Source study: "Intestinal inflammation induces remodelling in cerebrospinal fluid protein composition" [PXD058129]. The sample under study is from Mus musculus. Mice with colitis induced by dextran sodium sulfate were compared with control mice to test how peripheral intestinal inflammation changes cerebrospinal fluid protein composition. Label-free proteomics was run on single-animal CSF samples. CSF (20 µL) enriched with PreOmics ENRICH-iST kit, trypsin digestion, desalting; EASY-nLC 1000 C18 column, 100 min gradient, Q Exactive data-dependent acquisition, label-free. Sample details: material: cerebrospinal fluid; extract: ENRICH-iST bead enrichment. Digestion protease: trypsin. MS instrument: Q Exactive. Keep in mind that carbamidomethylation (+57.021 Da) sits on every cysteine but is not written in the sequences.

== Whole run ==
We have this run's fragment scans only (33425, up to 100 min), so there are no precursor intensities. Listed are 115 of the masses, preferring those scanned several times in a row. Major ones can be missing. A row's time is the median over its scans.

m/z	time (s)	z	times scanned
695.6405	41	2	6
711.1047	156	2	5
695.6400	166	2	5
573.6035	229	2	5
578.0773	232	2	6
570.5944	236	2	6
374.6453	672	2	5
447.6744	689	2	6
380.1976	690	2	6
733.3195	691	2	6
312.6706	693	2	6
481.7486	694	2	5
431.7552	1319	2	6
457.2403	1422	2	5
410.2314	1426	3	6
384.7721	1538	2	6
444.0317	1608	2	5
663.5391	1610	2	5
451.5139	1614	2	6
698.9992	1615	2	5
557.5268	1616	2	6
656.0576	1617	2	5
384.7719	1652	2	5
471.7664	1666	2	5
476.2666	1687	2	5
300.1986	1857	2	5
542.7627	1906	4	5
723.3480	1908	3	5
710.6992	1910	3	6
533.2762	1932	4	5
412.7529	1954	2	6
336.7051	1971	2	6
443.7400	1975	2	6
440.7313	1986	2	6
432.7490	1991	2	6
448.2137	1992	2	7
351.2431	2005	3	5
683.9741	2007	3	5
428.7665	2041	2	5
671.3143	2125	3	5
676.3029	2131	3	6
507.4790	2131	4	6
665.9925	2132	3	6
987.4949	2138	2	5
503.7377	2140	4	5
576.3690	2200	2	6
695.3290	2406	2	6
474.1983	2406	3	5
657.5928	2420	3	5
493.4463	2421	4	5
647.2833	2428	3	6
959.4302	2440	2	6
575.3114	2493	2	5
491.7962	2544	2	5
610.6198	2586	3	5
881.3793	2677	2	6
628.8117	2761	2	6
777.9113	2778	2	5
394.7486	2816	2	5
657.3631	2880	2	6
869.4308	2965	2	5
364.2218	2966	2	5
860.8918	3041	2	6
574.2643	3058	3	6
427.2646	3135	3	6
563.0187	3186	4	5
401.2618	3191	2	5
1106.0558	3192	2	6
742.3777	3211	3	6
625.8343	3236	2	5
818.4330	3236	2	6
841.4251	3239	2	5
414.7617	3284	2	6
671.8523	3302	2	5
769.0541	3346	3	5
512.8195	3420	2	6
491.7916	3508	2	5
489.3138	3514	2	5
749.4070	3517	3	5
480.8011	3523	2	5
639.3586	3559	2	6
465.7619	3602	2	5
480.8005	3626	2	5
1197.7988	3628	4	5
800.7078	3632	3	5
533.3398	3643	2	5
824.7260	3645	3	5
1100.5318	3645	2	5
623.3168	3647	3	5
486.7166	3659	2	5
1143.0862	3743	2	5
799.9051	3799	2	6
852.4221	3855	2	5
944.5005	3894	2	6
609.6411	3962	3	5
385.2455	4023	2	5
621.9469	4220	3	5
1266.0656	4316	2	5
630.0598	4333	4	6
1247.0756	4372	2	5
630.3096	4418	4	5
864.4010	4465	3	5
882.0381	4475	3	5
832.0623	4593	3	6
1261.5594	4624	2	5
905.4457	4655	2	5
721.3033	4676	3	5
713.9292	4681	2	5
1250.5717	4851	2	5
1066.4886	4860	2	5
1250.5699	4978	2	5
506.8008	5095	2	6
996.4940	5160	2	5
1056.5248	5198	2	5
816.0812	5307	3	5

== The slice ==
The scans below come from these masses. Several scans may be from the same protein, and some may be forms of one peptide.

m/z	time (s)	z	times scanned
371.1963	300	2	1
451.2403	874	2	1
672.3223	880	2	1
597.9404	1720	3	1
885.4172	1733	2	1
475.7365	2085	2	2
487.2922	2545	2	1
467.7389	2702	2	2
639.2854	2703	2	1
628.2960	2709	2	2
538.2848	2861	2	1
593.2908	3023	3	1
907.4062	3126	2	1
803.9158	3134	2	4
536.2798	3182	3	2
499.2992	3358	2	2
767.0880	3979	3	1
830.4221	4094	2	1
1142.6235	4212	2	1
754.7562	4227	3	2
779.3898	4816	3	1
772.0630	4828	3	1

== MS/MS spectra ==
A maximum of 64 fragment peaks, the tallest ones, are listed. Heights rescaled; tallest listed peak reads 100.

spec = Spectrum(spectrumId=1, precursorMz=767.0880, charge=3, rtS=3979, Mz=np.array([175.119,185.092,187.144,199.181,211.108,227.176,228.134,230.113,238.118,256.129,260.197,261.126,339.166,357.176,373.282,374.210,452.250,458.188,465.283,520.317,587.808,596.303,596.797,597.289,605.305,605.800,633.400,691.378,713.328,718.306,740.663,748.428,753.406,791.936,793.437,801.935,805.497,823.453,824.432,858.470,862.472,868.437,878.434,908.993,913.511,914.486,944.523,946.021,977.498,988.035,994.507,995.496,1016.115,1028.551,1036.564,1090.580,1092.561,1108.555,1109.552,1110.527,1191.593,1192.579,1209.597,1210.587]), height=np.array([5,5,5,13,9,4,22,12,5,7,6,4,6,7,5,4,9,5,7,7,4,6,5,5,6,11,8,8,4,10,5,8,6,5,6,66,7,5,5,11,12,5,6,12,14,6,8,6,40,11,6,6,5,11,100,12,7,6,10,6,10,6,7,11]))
Proposed sequence: VQPSATLPPDQPQITGLVLFR + a sodium ion in place of a proton (+21.982 Da) (site open)
Confidence in the match: 40%
Other possibilities: none
Source protein: Extracellular superoxide dismutase [Cu-Zn] (Sod3, O09164), if the peptide is right
Marked peaks: y1 = 175.119 | b2-NH3 = 211.108 | b2 = 228.134 | PSA-H2O internal = 238.118 | PSA internal = 256.129 | PSAT internal = 357.176 | y19+++ = 691.378 | y13++ = 753.406 | y14++ = 801.935 | y7 = 805.497 | y15++ = 858.470 | y16++ = 908.993 | y17++ = 944.523 | y18++ = 988.035 | y19++ = 1036.564

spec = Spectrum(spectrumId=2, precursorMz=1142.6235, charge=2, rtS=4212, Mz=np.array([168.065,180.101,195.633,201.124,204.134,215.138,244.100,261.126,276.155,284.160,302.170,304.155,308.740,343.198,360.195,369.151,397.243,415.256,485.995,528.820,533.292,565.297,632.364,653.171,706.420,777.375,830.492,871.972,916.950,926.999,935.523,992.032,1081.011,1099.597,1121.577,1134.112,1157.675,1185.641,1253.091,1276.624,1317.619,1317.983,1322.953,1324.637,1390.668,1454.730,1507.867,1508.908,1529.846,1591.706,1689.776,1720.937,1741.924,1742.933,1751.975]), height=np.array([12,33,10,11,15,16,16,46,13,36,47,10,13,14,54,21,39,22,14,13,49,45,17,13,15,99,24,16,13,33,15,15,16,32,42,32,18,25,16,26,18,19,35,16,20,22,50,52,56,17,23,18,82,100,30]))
Proposed sequence: SLTIQPDPIVVPGDVVVSLEGK with a sodium ion in place of a proton (+21.982 Da); the site is not settled
Confidence in the match: 40%
Other possibilities: none
Source protein: Ganglioside GM2 activator (Gm2a, Q60648), if the peptide is right
Marked peaks: b2 = 201.124 | y2 = 204.134 | LT internal = 215.138 | b3-H2O = 284.160 | b3 = 302.170 | TIQ internal = 343.198 | b4-H2O = 397.243 | b4 = 415.256 | y5 = 533.292 | y6 = 632.364 | b7 = 777.375 | y8 = 830.492 | y18-NH3++ = 926.999 | y19++ = 992.032 | y11 = 1099.597 | precursor-NH3++ = 1134.112 | b11 = 1185.641 | b14 = 1454.730 | y15 = 1507.867 | y17 = 1741.924 | y17 13C = 1742.933 | b17 = 1751.975

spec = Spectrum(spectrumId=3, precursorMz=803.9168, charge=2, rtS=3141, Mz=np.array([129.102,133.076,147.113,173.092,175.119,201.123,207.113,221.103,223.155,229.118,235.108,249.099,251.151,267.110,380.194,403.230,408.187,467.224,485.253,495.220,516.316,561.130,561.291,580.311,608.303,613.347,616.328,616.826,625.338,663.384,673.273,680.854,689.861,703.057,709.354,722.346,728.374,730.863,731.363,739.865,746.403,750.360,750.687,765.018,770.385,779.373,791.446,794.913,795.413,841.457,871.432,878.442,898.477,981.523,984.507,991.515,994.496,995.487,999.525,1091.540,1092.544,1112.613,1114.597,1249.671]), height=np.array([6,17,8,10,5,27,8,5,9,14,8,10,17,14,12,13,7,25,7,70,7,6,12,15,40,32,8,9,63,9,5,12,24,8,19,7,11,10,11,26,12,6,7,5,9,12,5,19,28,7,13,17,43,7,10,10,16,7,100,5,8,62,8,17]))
Proposed sequence: DIEHLTGLDFYRK
Confidence in the match: 99%
Other possibilities: none
Source protein: Autotaxin (Enpp2, Q9R1E6)
Marked peaks: y1-H2O = 129.102 | y1 = 147.113 | a2 = 201.123 | HL-CO internal = 223.155 | b2 = 229.118 | EH-H2O internal = 249.099 | HL internal = 251.151 | EH internal = 267.110 | IEH internal = 380.194 | a4 = 467.224 | b4 = 495.220 | a5 = 580.311 | b5 = 608.303 | y4 = 613.347 | y10-H2O++ = 616.328 | y10-NH3++ = 616.826 | y10++ = 625.338 | y11-H2O++ = 680.854 | y11++ = 689.861 | b6 = 709.354 | b12-NH3++ = 722.346 | y5 = 728.374 | b12++ = 730.863 | b12++ 13C = 731.363 | y12++ = 746.403 | precursor-H2O++ = 794.913 | precursor-H2O++ 13C = 795.413 | y6 = 841.457 | y7 = 898.477 | y8-H2O = 981.523 | b9 = 994.496 | y8 = 999.525 | y9 = 1112.613 | y10 = 1249.671

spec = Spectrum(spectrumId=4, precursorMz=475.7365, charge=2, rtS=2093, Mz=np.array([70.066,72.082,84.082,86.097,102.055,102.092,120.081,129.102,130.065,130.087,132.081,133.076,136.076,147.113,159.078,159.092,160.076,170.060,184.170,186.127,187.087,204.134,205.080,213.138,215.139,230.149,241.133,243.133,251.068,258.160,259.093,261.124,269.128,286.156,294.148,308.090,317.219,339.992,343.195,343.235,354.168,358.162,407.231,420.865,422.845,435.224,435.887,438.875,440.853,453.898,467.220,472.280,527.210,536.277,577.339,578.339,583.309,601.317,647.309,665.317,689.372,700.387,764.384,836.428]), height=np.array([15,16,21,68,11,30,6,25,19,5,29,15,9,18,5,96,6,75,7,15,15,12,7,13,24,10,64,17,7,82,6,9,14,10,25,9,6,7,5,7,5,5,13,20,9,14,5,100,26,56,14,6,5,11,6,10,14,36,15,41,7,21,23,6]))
Proposed sequence: WVEELM(+15.99)K
Confidence in the match: 99%
Other possibilities: none
Source protein: Autotaxin (Enpp2, Q9R1E6)
Marked peaks: immonium V = 72.082 | immonium K-NH3 = 84.082 | immonium L/I = 86.097 | immonium E = 102.055 | y1-H2O = 129.102 | y1-NH3 = 130.087 | y1 = 147.113 | immonium W = 159.092 | y2-CH4SO = 230.149 | a2 = 258.160 | b2 = 286.156 | y2 = 294.148 | y3-CH4SO = 343.235 | VEE internal = 358.162 | y3 = 407.231 | precursor-NH3++ = 467.220 | y4-CH4SO = 472.280 | y4 = 536.277 | y5-CH4SO = 601.317 | y5-H2O = 647.309 | y5 = 665.317 | y6-CH4SO = 700.387 | y6 = 764.384

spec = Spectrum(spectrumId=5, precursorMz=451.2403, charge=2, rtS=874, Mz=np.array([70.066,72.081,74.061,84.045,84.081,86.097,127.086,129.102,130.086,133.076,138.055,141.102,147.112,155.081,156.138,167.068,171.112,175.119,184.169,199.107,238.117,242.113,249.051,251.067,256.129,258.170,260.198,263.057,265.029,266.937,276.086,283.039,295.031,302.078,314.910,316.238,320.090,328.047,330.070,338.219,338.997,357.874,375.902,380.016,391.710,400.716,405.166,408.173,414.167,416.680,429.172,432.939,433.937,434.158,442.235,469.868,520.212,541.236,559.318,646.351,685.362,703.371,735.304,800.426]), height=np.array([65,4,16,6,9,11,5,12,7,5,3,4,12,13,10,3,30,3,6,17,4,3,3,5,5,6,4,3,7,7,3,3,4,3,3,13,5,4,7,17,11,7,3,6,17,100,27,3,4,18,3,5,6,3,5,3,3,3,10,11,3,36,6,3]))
Proposed sequence: TPGSGGANLK
Confidence in the match: 99%
Other possibilities: none
Source protein: C-type natriuretic peptide (Nppc, Q61839)
Marked peaks: immonium P = 70.066 | a1 = 74.061 | immonium K-NH3 = 84.081 | immonium L/I = 86.097 | PG-CO internal = 127.086 | y1-H2O = 129.102 | y1-NH3 = 130.086 | y1 = 147.112 | PG internal = 155.081 | a2 = 171.112 | b2 = 199.107 | b3-H2O = 238.117 | PGS internal = 242.113 | b3 = 256.129 | y2 = 260.198 | y9-H2O++ = 391.710 | y9++ = 400.716 | precursor-H2O++ = 442.235 | y6 = 559.318 | y7 = 646.351 | y8-H2O = 685.362 | y8 = 703.371 | y9 = 800.426

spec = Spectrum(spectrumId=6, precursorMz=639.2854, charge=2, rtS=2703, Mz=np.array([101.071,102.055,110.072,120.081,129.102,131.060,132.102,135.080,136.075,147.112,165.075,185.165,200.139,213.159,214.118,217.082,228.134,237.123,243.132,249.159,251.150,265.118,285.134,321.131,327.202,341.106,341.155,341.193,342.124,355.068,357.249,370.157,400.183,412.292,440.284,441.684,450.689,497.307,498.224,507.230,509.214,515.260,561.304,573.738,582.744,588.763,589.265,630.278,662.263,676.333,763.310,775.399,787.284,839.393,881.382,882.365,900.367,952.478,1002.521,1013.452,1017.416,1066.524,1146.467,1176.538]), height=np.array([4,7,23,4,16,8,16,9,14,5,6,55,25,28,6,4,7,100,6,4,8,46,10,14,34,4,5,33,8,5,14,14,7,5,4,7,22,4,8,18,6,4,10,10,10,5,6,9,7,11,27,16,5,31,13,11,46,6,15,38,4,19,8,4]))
Proposed sequence: none found

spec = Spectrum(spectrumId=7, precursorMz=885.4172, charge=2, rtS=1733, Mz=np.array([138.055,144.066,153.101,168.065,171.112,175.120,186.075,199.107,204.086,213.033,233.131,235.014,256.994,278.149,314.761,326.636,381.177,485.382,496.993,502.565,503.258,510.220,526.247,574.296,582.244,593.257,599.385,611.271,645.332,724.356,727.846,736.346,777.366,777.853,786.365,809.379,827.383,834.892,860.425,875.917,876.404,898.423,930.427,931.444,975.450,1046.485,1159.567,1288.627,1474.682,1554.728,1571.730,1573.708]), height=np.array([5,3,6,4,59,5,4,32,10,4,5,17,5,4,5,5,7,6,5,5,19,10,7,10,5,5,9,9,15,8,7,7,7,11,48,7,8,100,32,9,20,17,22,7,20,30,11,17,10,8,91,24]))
Proposed sequence: TPPGEELADSQAAGGNQK
Confidence in the match: 99%
Other possibilities: none
Source protein: C-type natriuretic peptide (Nppc, Q61839)
Marked peaks: a2 = 171.112 | b2 = 199.107 | b3-H2O = 278.149 | PPGE internal = 381.177 | y5 = 503.258 | PPGEE internal = 510.220 | y6 = 574.296 | b6-H2O = 593.257 | b6 = 611.271 | y7 = 645.332 | b7 = 724.356 | b8-H2O = 777.366 | y16-NH3++ = 777.853 | y16++ = 786.365 | y17++ = 834.892 | y9 = 860.425 | precursor-H2O++ = 876.404 | y10 = 975.450 | y11 = 1046.485 | y12 = 1159.567 | y13 = 1288.627 | y15 = 1474.682 | y16-NH3 = 1554.728 | y16 = 1571.730

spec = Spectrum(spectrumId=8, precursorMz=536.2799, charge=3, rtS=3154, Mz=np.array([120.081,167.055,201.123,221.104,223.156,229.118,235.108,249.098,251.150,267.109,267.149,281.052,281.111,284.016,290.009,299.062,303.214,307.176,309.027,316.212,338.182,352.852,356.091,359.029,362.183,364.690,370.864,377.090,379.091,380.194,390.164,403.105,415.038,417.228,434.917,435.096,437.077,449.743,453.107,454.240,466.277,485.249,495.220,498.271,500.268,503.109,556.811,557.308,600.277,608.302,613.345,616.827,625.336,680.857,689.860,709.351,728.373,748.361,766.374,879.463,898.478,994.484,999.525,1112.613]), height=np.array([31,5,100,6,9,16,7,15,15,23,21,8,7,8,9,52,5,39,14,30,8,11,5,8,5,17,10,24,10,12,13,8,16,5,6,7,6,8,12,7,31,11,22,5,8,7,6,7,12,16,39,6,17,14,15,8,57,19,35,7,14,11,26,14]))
Same neutral mass as scan 3, in a different charge state and at about the same time. Recurring here: that scan's b9, y4, y5, y7, y8, y9, y10++ and y11++.
Proposed sequence: DIEHLTGLDFYRK
Confidence in the match: 99%
Other possibilities: none
Source protein: Autotaxin (Enpp2, Q9R1E6)
Marked peaks: immonium F = 120.081 | a2 = 201.123 | HL-CO internal = 223.156 | b2 = 229.118 | EH-H2O internal = 249.098 | HL internal = 251.150 | EH internal = 267.109 | y2 = 303.214 | y4++ = 307.176 | IEH-H2O internal = 362.183 | y5++ = 364.690 | IEH internal = 380.194 | y10+++ = 417.228 | y7++ = 449.743 | y3 = 466.277 | b4 = 495.220 | y8++ = 500.268 | y9++ = 556.811 | y9++ 13C = 557.308 | b5 = 608.302 | y4 = 613.345 | y10-NH3++ = 616.827 | y10++ = 625.336 | y11-H2O++ = 680.857 | y11++ = 689.860 | b6 = 709.351 | y5 = 728.373 | b7-H2O = 748.361 | b7 = 766.374 | b8 = 879.463 | y7 = 898.478 | b9 = 994.484 | y8 = 999.525 | y9 = 1112.613

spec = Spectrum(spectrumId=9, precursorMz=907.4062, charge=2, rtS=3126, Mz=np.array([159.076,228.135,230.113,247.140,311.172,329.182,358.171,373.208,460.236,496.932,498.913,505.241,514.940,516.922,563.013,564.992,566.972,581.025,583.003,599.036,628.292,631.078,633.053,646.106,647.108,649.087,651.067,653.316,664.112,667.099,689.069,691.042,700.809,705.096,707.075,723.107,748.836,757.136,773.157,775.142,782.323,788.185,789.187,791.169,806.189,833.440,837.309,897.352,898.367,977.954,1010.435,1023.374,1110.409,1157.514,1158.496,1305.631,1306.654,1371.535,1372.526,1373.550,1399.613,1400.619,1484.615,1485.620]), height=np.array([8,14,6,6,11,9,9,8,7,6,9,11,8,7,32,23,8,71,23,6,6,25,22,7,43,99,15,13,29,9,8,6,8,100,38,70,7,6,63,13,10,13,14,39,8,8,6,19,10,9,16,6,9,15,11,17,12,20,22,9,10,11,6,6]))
Proposed sequence: LSQLGGFSWDNCDEGK picked at isotope +1
Confidence in the match: 50%
Other possibilities: none
Source protein: Ganglioside GM2 activator (Gm2a, Q60648), if the peptide is right
Marked peaks: b3-H2O = 311.172 | b3 = 329.182 | y7 = 837.309 | precursor-NH3++ = 898.367 | y8 = 1023.374 | y9 = 1110.409 | y12 = 1371.535 | y13 = 1484.615 | y13 13C = 1485.620

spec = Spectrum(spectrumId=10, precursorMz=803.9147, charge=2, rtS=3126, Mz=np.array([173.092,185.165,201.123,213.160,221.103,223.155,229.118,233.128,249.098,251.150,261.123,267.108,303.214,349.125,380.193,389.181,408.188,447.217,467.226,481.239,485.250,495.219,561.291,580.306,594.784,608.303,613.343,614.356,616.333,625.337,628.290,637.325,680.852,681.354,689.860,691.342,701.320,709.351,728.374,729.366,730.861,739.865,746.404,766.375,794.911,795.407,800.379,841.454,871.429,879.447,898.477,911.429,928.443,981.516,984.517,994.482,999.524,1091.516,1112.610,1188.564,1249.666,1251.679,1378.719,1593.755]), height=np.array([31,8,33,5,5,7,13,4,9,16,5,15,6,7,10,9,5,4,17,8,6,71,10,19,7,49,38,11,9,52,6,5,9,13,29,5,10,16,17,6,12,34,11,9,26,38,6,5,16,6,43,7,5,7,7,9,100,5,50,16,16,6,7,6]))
The same neutral mass as scan 8, in a different charge state and at about the same time. Recurring here: that scan's y2, y4, y5, y7, y8, y9, y10++ and y11++.
Proposed sequence: DIEHLTGLDFYRK
Confidence in the match: 99%
Other possibilities: none
Source protein: Autotaxin (Enpp2, Q9R1E6)
Marked peaks: a2 = 201.123 | HL-CO internal = 223.155 | b2 = 229.118 | EH-H2O internal = 249.098 | HL internal = 251.150 | EH internal = 267.108 | y2 = 303.214 | IEH internal = 380.193 | a4 = 467.226 | EHLT internal = 481.239 | b4 = 495.219 | a5 = 580.306 | b5 = 608.303 | y4 = 613.343 | y10-H2O++ = 616.333 | y10++ = 625.337 | y11-H2O++ = 680.852 | a6 = 681.354 | y11++ = 689.860 | b6-H2O = 691.342 | b6 = 709.351 | y5 = 728.374 | b12++ = 730.861 | y12++ = 746.404 | b7 = 766.375 | precursor-H2O++ = 794.911 | precursor-NH3++ = 795.407 | y6 = 841.454 | y7 = 898.477 | y8-H2O = 981.516 | b9 = 994.482 | y8 = 999.524 | y9 = 1112.610 | y10 = 1249.666 | y11 = 1378.719

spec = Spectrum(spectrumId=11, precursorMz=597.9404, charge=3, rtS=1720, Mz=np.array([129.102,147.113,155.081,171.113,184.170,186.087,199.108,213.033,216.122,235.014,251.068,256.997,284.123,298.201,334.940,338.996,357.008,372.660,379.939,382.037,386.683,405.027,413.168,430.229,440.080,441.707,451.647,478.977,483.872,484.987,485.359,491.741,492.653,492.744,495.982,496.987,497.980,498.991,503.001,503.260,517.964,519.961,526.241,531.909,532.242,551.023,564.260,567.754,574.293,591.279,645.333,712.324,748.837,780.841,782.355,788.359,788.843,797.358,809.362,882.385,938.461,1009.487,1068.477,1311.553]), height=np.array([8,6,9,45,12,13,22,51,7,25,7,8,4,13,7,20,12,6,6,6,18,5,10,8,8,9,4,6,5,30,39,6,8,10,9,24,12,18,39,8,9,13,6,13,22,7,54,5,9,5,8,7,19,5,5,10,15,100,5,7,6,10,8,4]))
Proposed sequence: TPPGEELADSQAAGGNQK and a sodium ion in place of a proton (+21.982 Da), position not fixed by the fragments
Confidence in the match: 40%
Other possibilities: none
Source protein: C-type natriuretic peptide (Nppc, Q61839), if the peptide is right
Marked peaks: y1-H2O = 129.102 | y1 = 147.113 | a2 = 171.113 | AGG internal = 186.087 | b2 = 199.108 | PGE internal = 284.123 | PGEE internal = 413.168 | y5 = 503.260 | y16+++ = 531.909 | y16+++ 13C = 532.242 | y17+++ = 564.260 | y6 = 574.293 | y12++ = 591.279 | y7 = 645.333 | y15++ = 748.837 | y16-H2O++ = 788.359 | y16-NH3++ = 788.843 | y16++ = 797.358 | y11 = 1068.477

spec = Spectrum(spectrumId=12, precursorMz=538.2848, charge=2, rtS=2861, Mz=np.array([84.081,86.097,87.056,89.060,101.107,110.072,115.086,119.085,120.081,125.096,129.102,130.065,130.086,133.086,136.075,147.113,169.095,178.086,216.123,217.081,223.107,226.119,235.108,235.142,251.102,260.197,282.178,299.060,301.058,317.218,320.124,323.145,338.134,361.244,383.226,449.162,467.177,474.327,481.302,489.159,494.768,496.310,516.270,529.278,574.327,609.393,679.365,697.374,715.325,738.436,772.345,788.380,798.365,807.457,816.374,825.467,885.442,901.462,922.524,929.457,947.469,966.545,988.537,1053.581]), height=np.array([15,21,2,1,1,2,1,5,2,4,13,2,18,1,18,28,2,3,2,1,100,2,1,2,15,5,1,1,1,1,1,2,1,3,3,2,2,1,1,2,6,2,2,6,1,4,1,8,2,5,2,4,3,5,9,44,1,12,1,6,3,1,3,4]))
Proposed sequence: SYSEILTLK plus a sodium ion in place of a proton (+21.982 Da), site not determined
Confidence in the match: 90%
Other possibilities: none
Source protein: Autotaxin (Enpp2, Q9R1E6)
Marked peaks: immonium K-NH3 = 84.081 | immonium L/I = 86.097 | immonium K = 101.107 | y1-H2O = 129.102 | y1-NH3 = 130.086 | immonium Y = 136.075 | y1 = 147.113 | a2 = 223.107 | b2 = 251.102 | y2 = 260.197 | b3-H2O = 320.124 | b3 = 338.134 | y3 = 361.244 | y4 = 474.327 | b4 = 489.159 | y8++ = 494.768 | precursor-H2O++ = 529.278 | b6 = 715.325 | y6 = 738.436 | a7 = 788.380 | b7-H2O = 798.365 | y7-H2O = 807.457 | b7 = 816.374 | y7 = 825.467 | a8 = 901.462 | b8 = 929.457 | y8 = 988.537

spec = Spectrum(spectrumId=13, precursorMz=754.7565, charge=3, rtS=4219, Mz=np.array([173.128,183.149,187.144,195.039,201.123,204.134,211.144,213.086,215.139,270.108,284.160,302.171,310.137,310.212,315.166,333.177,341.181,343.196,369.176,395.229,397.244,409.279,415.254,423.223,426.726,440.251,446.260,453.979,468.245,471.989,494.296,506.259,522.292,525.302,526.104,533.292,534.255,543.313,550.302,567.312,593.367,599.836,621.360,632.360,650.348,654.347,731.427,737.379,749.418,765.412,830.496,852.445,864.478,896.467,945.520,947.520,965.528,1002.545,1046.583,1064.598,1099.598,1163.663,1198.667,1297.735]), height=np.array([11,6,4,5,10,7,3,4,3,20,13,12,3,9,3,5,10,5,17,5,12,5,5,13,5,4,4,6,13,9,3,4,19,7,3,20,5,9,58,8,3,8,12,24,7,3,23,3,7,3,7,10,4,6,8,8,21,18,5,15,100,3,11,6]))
Proposed sequence: SLTIQPDPIVVPGDVVVSLEGK
Confidence in the match: 99%
Other possibilities: none
Source protein: Ganglioside GM2 activator (Gm2a, Q60648)
Marked peaks: a2 = 173.128 | PI-CO internal = 183.149 | LT-CO internal = 187.144 | b2 = 201.123 | y2 = 204.134 | PI internal = 211.144 | PD internal = 213.086 | LT internal = 215.139 | PGD internal = 270.108 | b3-H2O = 284.160 | b3 = 302.171 | PDP internal = 310.137 | PIV internal = 310.212 | y3-H2O = 315.166 | y3 = 333.177 | TIQ internal = 343.196 | VPGD internal = 369.176 | b4-H2O = 397.244 | PIVV internal = 409.279 | b4 = 415.254 | PDPI internal = 423.223 | TIQP internal = 440.251 | y4 = 446.260 | PGDVV internal = 468.245 | PDPIV internal = 522.292 | b5-H2O = 525.302 | y5 = 533.292 | b5 = 543.313 | y11++ = 550.302 | PGDVVV internal = 567.312 | y12++ = 599.836 | PDPIVV internal = 621.360 | y6 = 632.360 | y7 = 731.427 | b7-H2O = 737.379 | y8 = 830.496 | b8 = 852.445 | y9 = 945.520 | b9-H2O = 947.520 | b9 = 965.528 | y10 = 1002.545 | b10-H2O = 1046.583 | b10 = 1064.598 | y11 = 1099.598 | b11 = 1163.663 | y12 = 1198.667 | y13 = 1297.735

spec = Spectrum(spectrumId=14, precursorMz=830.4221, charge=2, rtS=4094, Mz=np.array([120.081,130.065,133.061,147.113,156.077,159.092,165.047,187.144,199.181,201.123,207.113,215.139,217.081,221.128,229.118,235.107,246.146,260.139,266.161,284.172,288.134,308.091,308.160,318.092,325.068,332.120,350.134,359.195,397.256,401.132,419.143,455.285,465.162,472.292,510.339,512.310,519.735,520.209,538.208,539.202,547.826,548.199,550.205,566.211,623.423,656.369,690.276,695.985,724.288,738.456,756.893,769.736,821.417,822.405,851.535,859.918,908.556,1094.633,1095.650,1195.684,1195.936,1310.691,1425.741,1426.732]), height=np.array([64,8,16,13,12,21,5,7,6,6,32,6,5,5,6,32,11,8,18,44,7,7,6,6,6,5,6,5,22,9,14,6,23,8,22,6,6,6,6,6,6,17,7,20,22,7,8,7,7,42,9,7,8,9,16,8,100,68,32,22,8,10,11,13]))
Proposed sequence: FSDDTWGIDILLHK
Confidence in the match: 99%
Other possibilities: none
Source protein: Serine protease inhibitor A3M (Serpina3m, Q03734)
Marked peaks: immonium F = 120.081 | y1 = 147.113 | immonium W = 159.092 | ID-CO internal = 201.123 | a2 = 207.113 | DT internal = 217.081 | ID internal = 229.118 | b2 = 235.107 | TW-CO internal = 260.139 | y2-H2O = 266.161 | y2 = 284.172 | TW internal = 288.134 | SDD internal = 318.092 | b3-H2O = 332.120 | b3 = 350.134 | y3 = 397.256 | SDDT internal = 419.143 | IDIL internal = 455.285 | b4 = 465.162 | y4 = 510.339 | y9++ = 547.826 | b5-H2O = 548.199 | b5 = 566.211 | y5 = 623.423 | y6 = 738.456 | y13++ = 756.893 | precursor-H2O++ = 821.417 | y7 = 851.535 | y8 = 908.556 | y9 = 1094.633 | y10 = 1195.684 | y12 = 1425.741 | y12 13C = 1426.732

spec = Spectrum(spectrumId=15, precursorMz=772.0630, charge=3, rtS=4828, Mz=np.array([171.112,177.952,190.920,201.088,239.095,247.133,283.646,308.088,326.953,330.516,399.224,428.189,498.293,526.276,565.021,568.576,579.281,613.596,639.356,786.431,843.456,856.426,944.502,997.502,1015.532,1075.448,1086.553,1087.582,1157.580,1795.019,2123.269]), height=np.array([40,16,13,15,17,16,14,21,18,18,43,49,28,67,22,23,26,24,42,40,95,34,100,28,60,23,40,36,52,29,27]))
Proposed sequence: AVLDVAETGTEAAAATGFIFGFR
Confidence in the match: 99%
Other possibilities: none
Source protein: Serine protease inhibitor A3M (Serpina3m, Q03734)
Marked peaks: b2 = 171.112 | AE internal = 201.088 | b4 = 399.224 | b5 = 498.293 | y4 = 526.276 | y5 = 639.356 | y6 = 786.431 | y7 = 843.456 | b9 = 856.426 | y8 = 944.502 | y9 = 1015.532 | b11 = 1086.553 | b12 = 1157.580

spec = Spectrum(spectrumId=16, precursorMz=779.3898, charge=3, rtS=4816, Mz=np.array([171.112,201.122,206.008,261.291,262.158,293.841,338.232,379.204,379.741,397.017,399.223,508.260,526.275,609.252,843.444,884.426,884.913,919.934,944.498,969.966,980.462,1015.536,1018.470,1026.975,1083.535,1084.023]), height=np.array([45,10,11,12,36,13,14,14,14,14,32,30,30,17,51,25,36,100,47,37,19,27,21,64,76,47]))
Proposed sequence: AVLDVAETGTEAAAATGFIFGFR + a sodium ion in place of a proton (+21.982 Da) (site open)
Confidence in the match: 40%
Other possibilities: none
Source protein: Serine protease inhibitor A3M (Serpina3m, Q03734), if the peptide is right
Marked peaks: b2 = 171.112 | y3 = 379.204 | b4 = 399.223 | y4 = 526.275 | y7 = 843.444 | y17++ = 884.426 | y18++ = 919.934 | y8 = 944.498 | y9 = 1015.536 | y20-NH3++ = 1018.470 | y20++ = 1026.975 | y21++ = 1083.535

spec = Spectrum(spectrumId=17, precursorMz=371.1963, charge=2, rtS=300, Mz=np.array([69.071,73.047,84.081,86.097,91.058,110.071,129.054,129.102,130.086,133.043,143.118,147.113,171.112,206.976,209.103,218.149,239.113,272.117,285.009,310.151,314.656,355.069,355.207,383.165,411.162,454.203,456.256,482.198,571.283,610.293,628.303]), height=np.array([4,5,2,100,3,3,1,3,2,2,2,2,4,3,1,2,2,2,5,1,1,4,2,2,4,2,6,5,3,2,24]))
Proposed sequence: IGDTHAK
Confidence in the match: 99%
Other possibilities: none
Source protein: Extracellular superoxide dismutase [Cu-Zn] (Sod3, O09164)
Marked peaks: immonium K-NH3 = 84.081 | immonium L/I = 86.097 | immonium H = 110.071 | y1-H2O = 129.102 | y1-NH3 = 130.086 | a2 = 143.118 | y1 = 147.113 | b2 = 171.112 | HA internal = 209.103 | y2 = 218.149 | TH internal = 239.113 | THA internal = 310.151 | y6++ = 314.656 | y3 = 355.207 | GDTH internal = 411.162 | y4 = 456.256 | y5 = 571.283 | y6-H2O = 610.293 | y6 = 628.303

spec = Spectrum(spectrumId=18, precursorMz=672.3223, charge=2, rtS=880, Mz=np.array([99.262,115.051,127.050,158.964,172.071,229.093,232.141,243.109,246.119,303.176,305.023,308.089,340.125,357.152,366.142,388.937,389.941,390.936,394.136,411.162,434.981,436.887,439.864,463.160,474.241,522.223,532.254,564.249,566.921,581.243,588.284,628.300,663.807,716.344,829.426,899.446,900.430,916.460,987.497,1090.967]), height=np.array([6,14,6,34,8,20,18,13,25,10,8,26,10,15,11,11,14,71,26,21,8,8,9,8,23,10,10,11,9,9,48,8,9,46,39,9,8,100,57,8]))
Proposed sequence: GGNQASLQNGNAGR
Confidence in the match: 99%
Other possibilities: none
Source protein: Extracellular superoxide dismutase [Cu-Zn] (Sod3, O09164)
Marked peaks: b2 = 115.051 | GN internal = 172.071 | b3 = 229.093 | y2 = 232.141 | NQ internal = 243.109 | y3 = 303.176 | b4-NH3 = 340.125 | b4 = 357.152 | b5-NH3 = 411.162 | y5 = 474.241 | y6 = 588.284 | b7 = 628.300 | precursor-NH3++ = 663.807 | y7 = 716.344 | y8 = 829.426 | y9 = 916.460 | y10 = 987.497

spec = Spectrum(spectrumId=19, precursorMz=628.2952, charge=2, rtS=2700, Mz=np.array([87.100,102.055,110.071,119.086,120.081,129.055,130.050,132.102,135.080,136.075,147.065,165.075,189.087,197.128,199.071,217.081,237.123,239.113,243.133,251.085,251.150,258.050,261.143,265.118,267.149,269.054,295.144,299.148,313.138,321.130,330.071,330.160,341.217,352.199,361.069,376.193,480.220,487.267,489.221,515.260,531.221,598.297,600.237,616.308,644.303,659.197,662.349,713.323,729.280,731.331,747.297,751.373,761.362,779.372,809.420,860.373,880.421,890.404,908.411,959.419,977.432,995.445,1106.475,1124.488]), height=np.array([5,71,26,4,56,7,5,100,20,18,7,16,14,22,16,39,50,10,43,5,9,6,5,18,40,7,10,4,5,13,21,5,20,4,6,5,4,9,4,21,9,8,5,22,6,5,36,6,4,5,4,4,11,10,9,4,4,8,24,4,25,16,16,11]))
Proposed sequence: TYLHTYESEI
Confidence in the match: 99%
Other possibilities: none
Source protein: Autotaxin (Enpp2, Q9R1E6)
Marked peaks: immonium E = 102.055 | immonium H = 110.071 | y1 = 132.102 | immonium Y = 136.075 | ES-CO internal = 189.087 | ES-H2O internal = 199.071 | ES internal = 217.081 | a2 = 237.123 | HT internal = 239.113 | y2-H2O = 243.133 | LH internal = 251.150 | y2 = 261.143 | b2 = 265.118 | LHT internal = 352.199 | a4 = 487.267 | b8-H2O++ = 489.221 | b4 = 515.260 | HTYE internal = 531.221 | b5-H2O = 598.297 | b5 = 616.308 | a6 = 751.373 | b6-H2O = 761.362 | b6 = 779.372 | y7-H2O = 860.373 | a7 = 880.421 | b7-H2O = 890.404 | b7 = 908.411 | b8-H2O = 977.432 | b8 = 995.445 | b9-H2O = 1106.475 | b9 = 1124.488

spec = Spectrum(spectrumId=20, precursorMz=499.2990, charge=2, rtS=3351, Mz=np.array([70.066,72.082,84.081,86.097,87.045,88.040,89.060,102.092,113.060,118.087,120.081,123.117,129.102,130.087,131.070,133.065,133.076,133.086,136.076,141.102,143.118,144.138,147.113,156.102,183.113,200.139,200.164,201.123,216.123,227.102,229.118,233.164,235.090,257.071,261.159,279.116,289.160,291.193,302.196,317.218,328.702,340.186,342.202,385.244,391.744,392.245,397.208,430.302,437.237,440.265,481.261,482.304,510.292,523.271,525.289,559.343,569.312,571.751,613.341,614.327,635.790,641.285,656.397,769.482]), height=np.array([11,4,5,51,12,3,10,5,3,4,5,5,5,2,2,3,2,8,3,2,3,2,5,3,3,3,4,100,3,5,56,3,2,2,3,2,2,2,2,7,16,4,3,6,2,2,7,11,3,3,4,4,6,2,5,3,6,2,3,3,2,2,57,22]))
Proposed sequence: DILPELGIK
Confidence in the match: 99%
Other possibilities: none
Source protein: Serine protease inhibitor A3M (Serpina3m, Q03734) (or a close relative)
Marked peaks: immonium P = 70.066 | immonium K-NH3 = 84.081 | immonium L/I = 86.097 | a1 = 88.040 | y1-H2O = 129.102 | y1-NH3 = 130.087 | y1 = 147.113 | a2 = 201.123 | PE internal = 227.102 | b2 = 229.118 | y3 = 317.218 | y6++ = 328.702 | LPE internal = 340.186 | b3 = 342.202 | y7++ = 385.244 | PELG internal = 397.208 | y4 = 430.302 | PELGI internal = 510.292 | y5 = 559.343 | y6 = 656.397 | y7 = 769.482

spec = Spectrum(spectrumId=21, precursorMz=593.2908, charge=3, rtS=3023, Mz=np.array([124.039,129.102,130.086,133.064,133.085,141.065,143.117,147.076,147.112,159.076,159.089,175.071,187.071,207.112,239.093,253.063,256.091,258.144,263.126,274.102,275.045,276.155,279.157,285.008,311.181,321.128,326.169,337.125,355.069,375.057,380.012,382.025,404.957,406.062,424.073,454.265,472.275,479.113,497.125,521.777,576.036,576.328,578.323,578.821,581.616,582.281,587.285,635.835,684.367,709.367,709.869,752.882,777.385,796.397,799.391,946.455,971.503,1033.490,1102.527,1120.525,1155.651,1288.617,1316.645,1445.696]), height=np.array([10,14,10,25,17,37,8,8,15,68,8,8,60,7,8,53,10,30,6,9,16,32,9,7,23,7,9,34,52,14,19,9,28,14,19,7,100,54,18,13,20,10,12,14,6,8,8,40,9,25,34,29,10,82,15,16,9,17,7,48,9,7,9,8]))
Proposed sequence: GESSFDLADRLDPVEK
Confidence in the match: 99%
Other possibilities: none
Source protein: Extracellular superoxide dismutase [Cu-Zn] (Sod3, O09164)
Marked peaks: y1-H2O = 129.102 | y1-NH3 = 130.086 | SS-CO internal = 147.076 | y1 = 147.112 | a2 = 159.076 | SS internal = 175.071 | b2 = 187.071 | b3-H2O = 256.091 | y2-H2O = 258.144 | b3 = 274.102 | y2 = 276.155 | LDP internal = 326.169 | y4-H2O = 454.265 | y4 = 472.275 | y9++ = 521.777 | y10++ = 578.323 | y10++ 13C = 578.821 | precursor-H2O+++ = 587.285 | y11++ = 635.835 | y12++ = 709.367 | y12++ 13C = 709.869 | y13++ = 752.882 | y14++ = 796.397 | y8 = 971.503

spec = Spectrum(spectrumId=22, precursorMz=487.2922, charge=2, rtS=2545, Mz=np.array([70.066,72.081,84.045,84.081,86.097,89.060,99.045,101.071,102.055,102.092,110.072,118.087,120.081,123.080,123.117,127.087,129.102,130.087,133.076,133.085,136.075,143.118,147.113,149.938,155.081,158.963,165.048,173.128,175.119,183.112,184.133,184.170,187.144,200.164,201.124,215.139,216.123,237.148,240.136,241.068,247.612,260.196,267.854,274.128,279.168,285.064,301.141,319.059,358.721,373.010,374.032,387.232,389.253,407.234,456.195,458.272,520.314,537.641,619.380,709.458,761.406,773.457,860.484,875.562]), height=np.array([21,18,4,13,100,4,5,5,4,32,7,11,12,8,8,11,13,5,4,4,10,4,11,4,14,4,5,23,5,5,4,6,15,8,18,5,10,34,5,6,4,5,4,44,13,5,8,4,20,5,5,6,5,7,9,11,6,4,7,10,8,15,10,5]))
Proposed sequence: LSGPVIM(+15.99)LK
Confidence in the match: 99%
Other possibilities: none
Source protein: Polypeptide N-acetylgalactosaminyltransferase 13 (Galnt13, Q8CF93)
Marked peaks: immonium P = 70.066 | immonium V = 72.081 | immonium K-NH3 = 84.081 | immonium L/I = 86.097 | GP-CO internal = 127.087 | y1-H2O = 129.102 | y1-NH3 = 130.087 | y1 = 147.113 | GP internal = 155.081 | a2 = 173.128 | b2-H2O = 183.112 | b2 = 201.124 | b3-H2O = 240.136 | y2 = 260.196 | y6++ = 358.721 | y7++ = 387.232 | y3 = 407.234 | y4 = 520.314 | y5 = 619.380 | y7-CH4SO = 709.458 | y7 = 773.457 | y8 = 860.484

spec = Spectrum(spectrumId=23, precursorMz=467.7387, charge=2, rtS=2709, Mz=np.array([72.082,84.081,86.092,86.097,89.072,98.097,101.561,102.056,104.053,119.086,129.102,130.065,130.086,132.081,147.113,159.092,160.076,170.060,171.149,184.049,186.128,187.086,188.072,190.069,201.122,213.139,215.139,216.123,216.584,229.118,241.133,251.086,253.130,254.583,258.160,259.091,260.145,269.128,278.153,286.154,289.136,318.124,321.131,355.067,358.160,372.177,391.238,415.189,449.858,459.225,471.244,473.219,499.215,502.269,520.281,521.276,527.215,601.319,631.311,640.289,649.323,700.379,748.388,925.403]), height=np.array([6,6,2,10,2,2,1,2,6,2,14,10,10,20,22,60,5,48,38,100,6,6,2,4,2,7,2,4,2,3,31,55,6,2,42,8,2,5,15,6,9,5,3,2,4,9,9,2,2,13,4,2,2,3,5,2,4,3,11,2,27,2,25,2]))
Against scan 4, the neutral mass is about 16.00 Da lighter. Recurring here: scan 4's b2 and y1. Shifted by that mass: that scan's y2 to 278.153, y3 to 391.238, y4 to 520.281, y5 to 649.323, y6 to 748.388.
Proposed sequence: WVEELMK
Confidence in the match: 99%
Other possibilities: none
Source protein: Autotaxin (Enpp2, Q9R1E6)
Marked peaks: immonium V = 72.082 | immonium K-NH3 = 84.081 | immonium L/I = 86.097 | immonium E = 102.056 | immonium M = 104.053 | y1-H2O = 129.102 | y1-NH3 = 130.086 | y1 = 147.113 | immonium W = 159.092 | a2 = 258.160 | y2-H2O = 260.145 | y2 = 278.153 | b2 = 286.154 | VEE internal = 358.160 | EEL internal = 372.177 | y3 = 391.238 | precursor-NH3++ = 459.225 | VEEL internal = 471.244 | y4-H2O = 502.269 | y4 = 520.281 | y5-H2O = 631.311 | y5 = 649.323 | y6 = 748.388

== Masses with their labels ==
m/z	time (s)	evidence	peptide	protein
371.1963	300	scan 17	IGDTHAK	Sod3
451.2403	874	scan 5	TPGSGGANLK	Nppc
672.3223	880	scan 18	GGNQASLQNGNAGR	Sod3
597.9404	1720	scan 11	TPPGEELADSQAAGGNQK with a sodium ion in place of a proton (+21.982 Da) (unlocalised) (only a guess)	Nppc, if the peptide is right
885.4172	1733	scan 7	TPPGEELADSQAAGGNQK	Nppc
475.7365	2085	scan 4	WVEELM(+15.99)K	Enpp2
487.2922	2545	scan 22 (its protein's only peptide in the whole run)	LSGPVIM(+15.99)LK	Galnt13 (rests on one peptide)
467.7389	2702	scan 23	WVEELMK	Enpp2
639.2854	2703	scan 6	no label	-
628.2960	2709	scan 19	TYLHTYESEI	Enpp2
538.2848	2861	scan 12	SYSEILTLK plus a sodium ion in place of a proton (+21.982 Da), site not determined	Enpp2
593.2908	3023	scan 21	GESSFDLADRLDPVEK	Sod3
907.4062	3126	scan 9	LSQLGGFSWDNCDEGK picked at isotope +1 (uncertain)	Gm2a, if the peptide is right
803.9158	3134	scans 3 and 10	DIEHLTGLDFYRK	Enpp2
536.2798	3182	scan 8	DIEHLTGLDFYRK	Enpp2
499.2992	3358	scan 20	DILPELGIK	Serpina3m (or a close relative)
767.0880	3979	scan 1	VQPSATLPPDQPQITGLVLFR with a sodium ion in place of a proton (+21.982 Da) (unlocalised) (only a guess)	Sod3, if the peptide is right
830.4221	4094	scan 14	FSDDTWGIDILLHK	Serpina3m
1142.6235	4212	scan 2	SLTIQPDPIVVPGDVVVSLEGK with a sodium ion in place of a proton (+21.982 Da); the site is not settled (only a guess)	Gm2a, if the peptide is right
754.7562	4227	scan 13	SLTIQPDPIVVPGDVVVSLEGK	Gm2a
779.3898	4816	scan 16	AVLDVAETGTEAAAATGFIFGFR + a sodium ion in place of a proton (+21.982 Da) (site open) (only a guess)	Serpina3m, if the peptide is right
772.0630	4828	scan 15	AVLDVAETGTEAAAATGFIFGFR	Serpina3m

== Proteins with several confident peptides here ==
- Scans 3, 4, 8, 10, 12, 19 and 23: 4 peptides of Autotaxin (Enpp2, Q9R1E6). These scans cover residues 814-820, 828-840 and 844-862 of its 862 residues.
- Scans 5 and 7: 2 peptides of C-type natriuretic peptide (Nppc, Q61839). These scans cover residues 34-51 and 56-65 of its 126 residues. Scan 11 may belong here too.
- Scans 14, 15 and 20: 3 peptides of Serine protease inhibitor A3M (Serpina3m, Q03734). These scans cover residues 21-34, 324-332 and 359-381 of its 418 residues. 1 of the peptides could also come from a close relative. Scan 16 may belong here too.
- Scans 17, 18 and 21: 3 peptides of Extracellular superoxide dismutase [Cu-Zn] (Sod3, O09164). These scans cover residues 23-38, 48-54 and 204-217 of its 251 residues. Scan 1 may belong here too.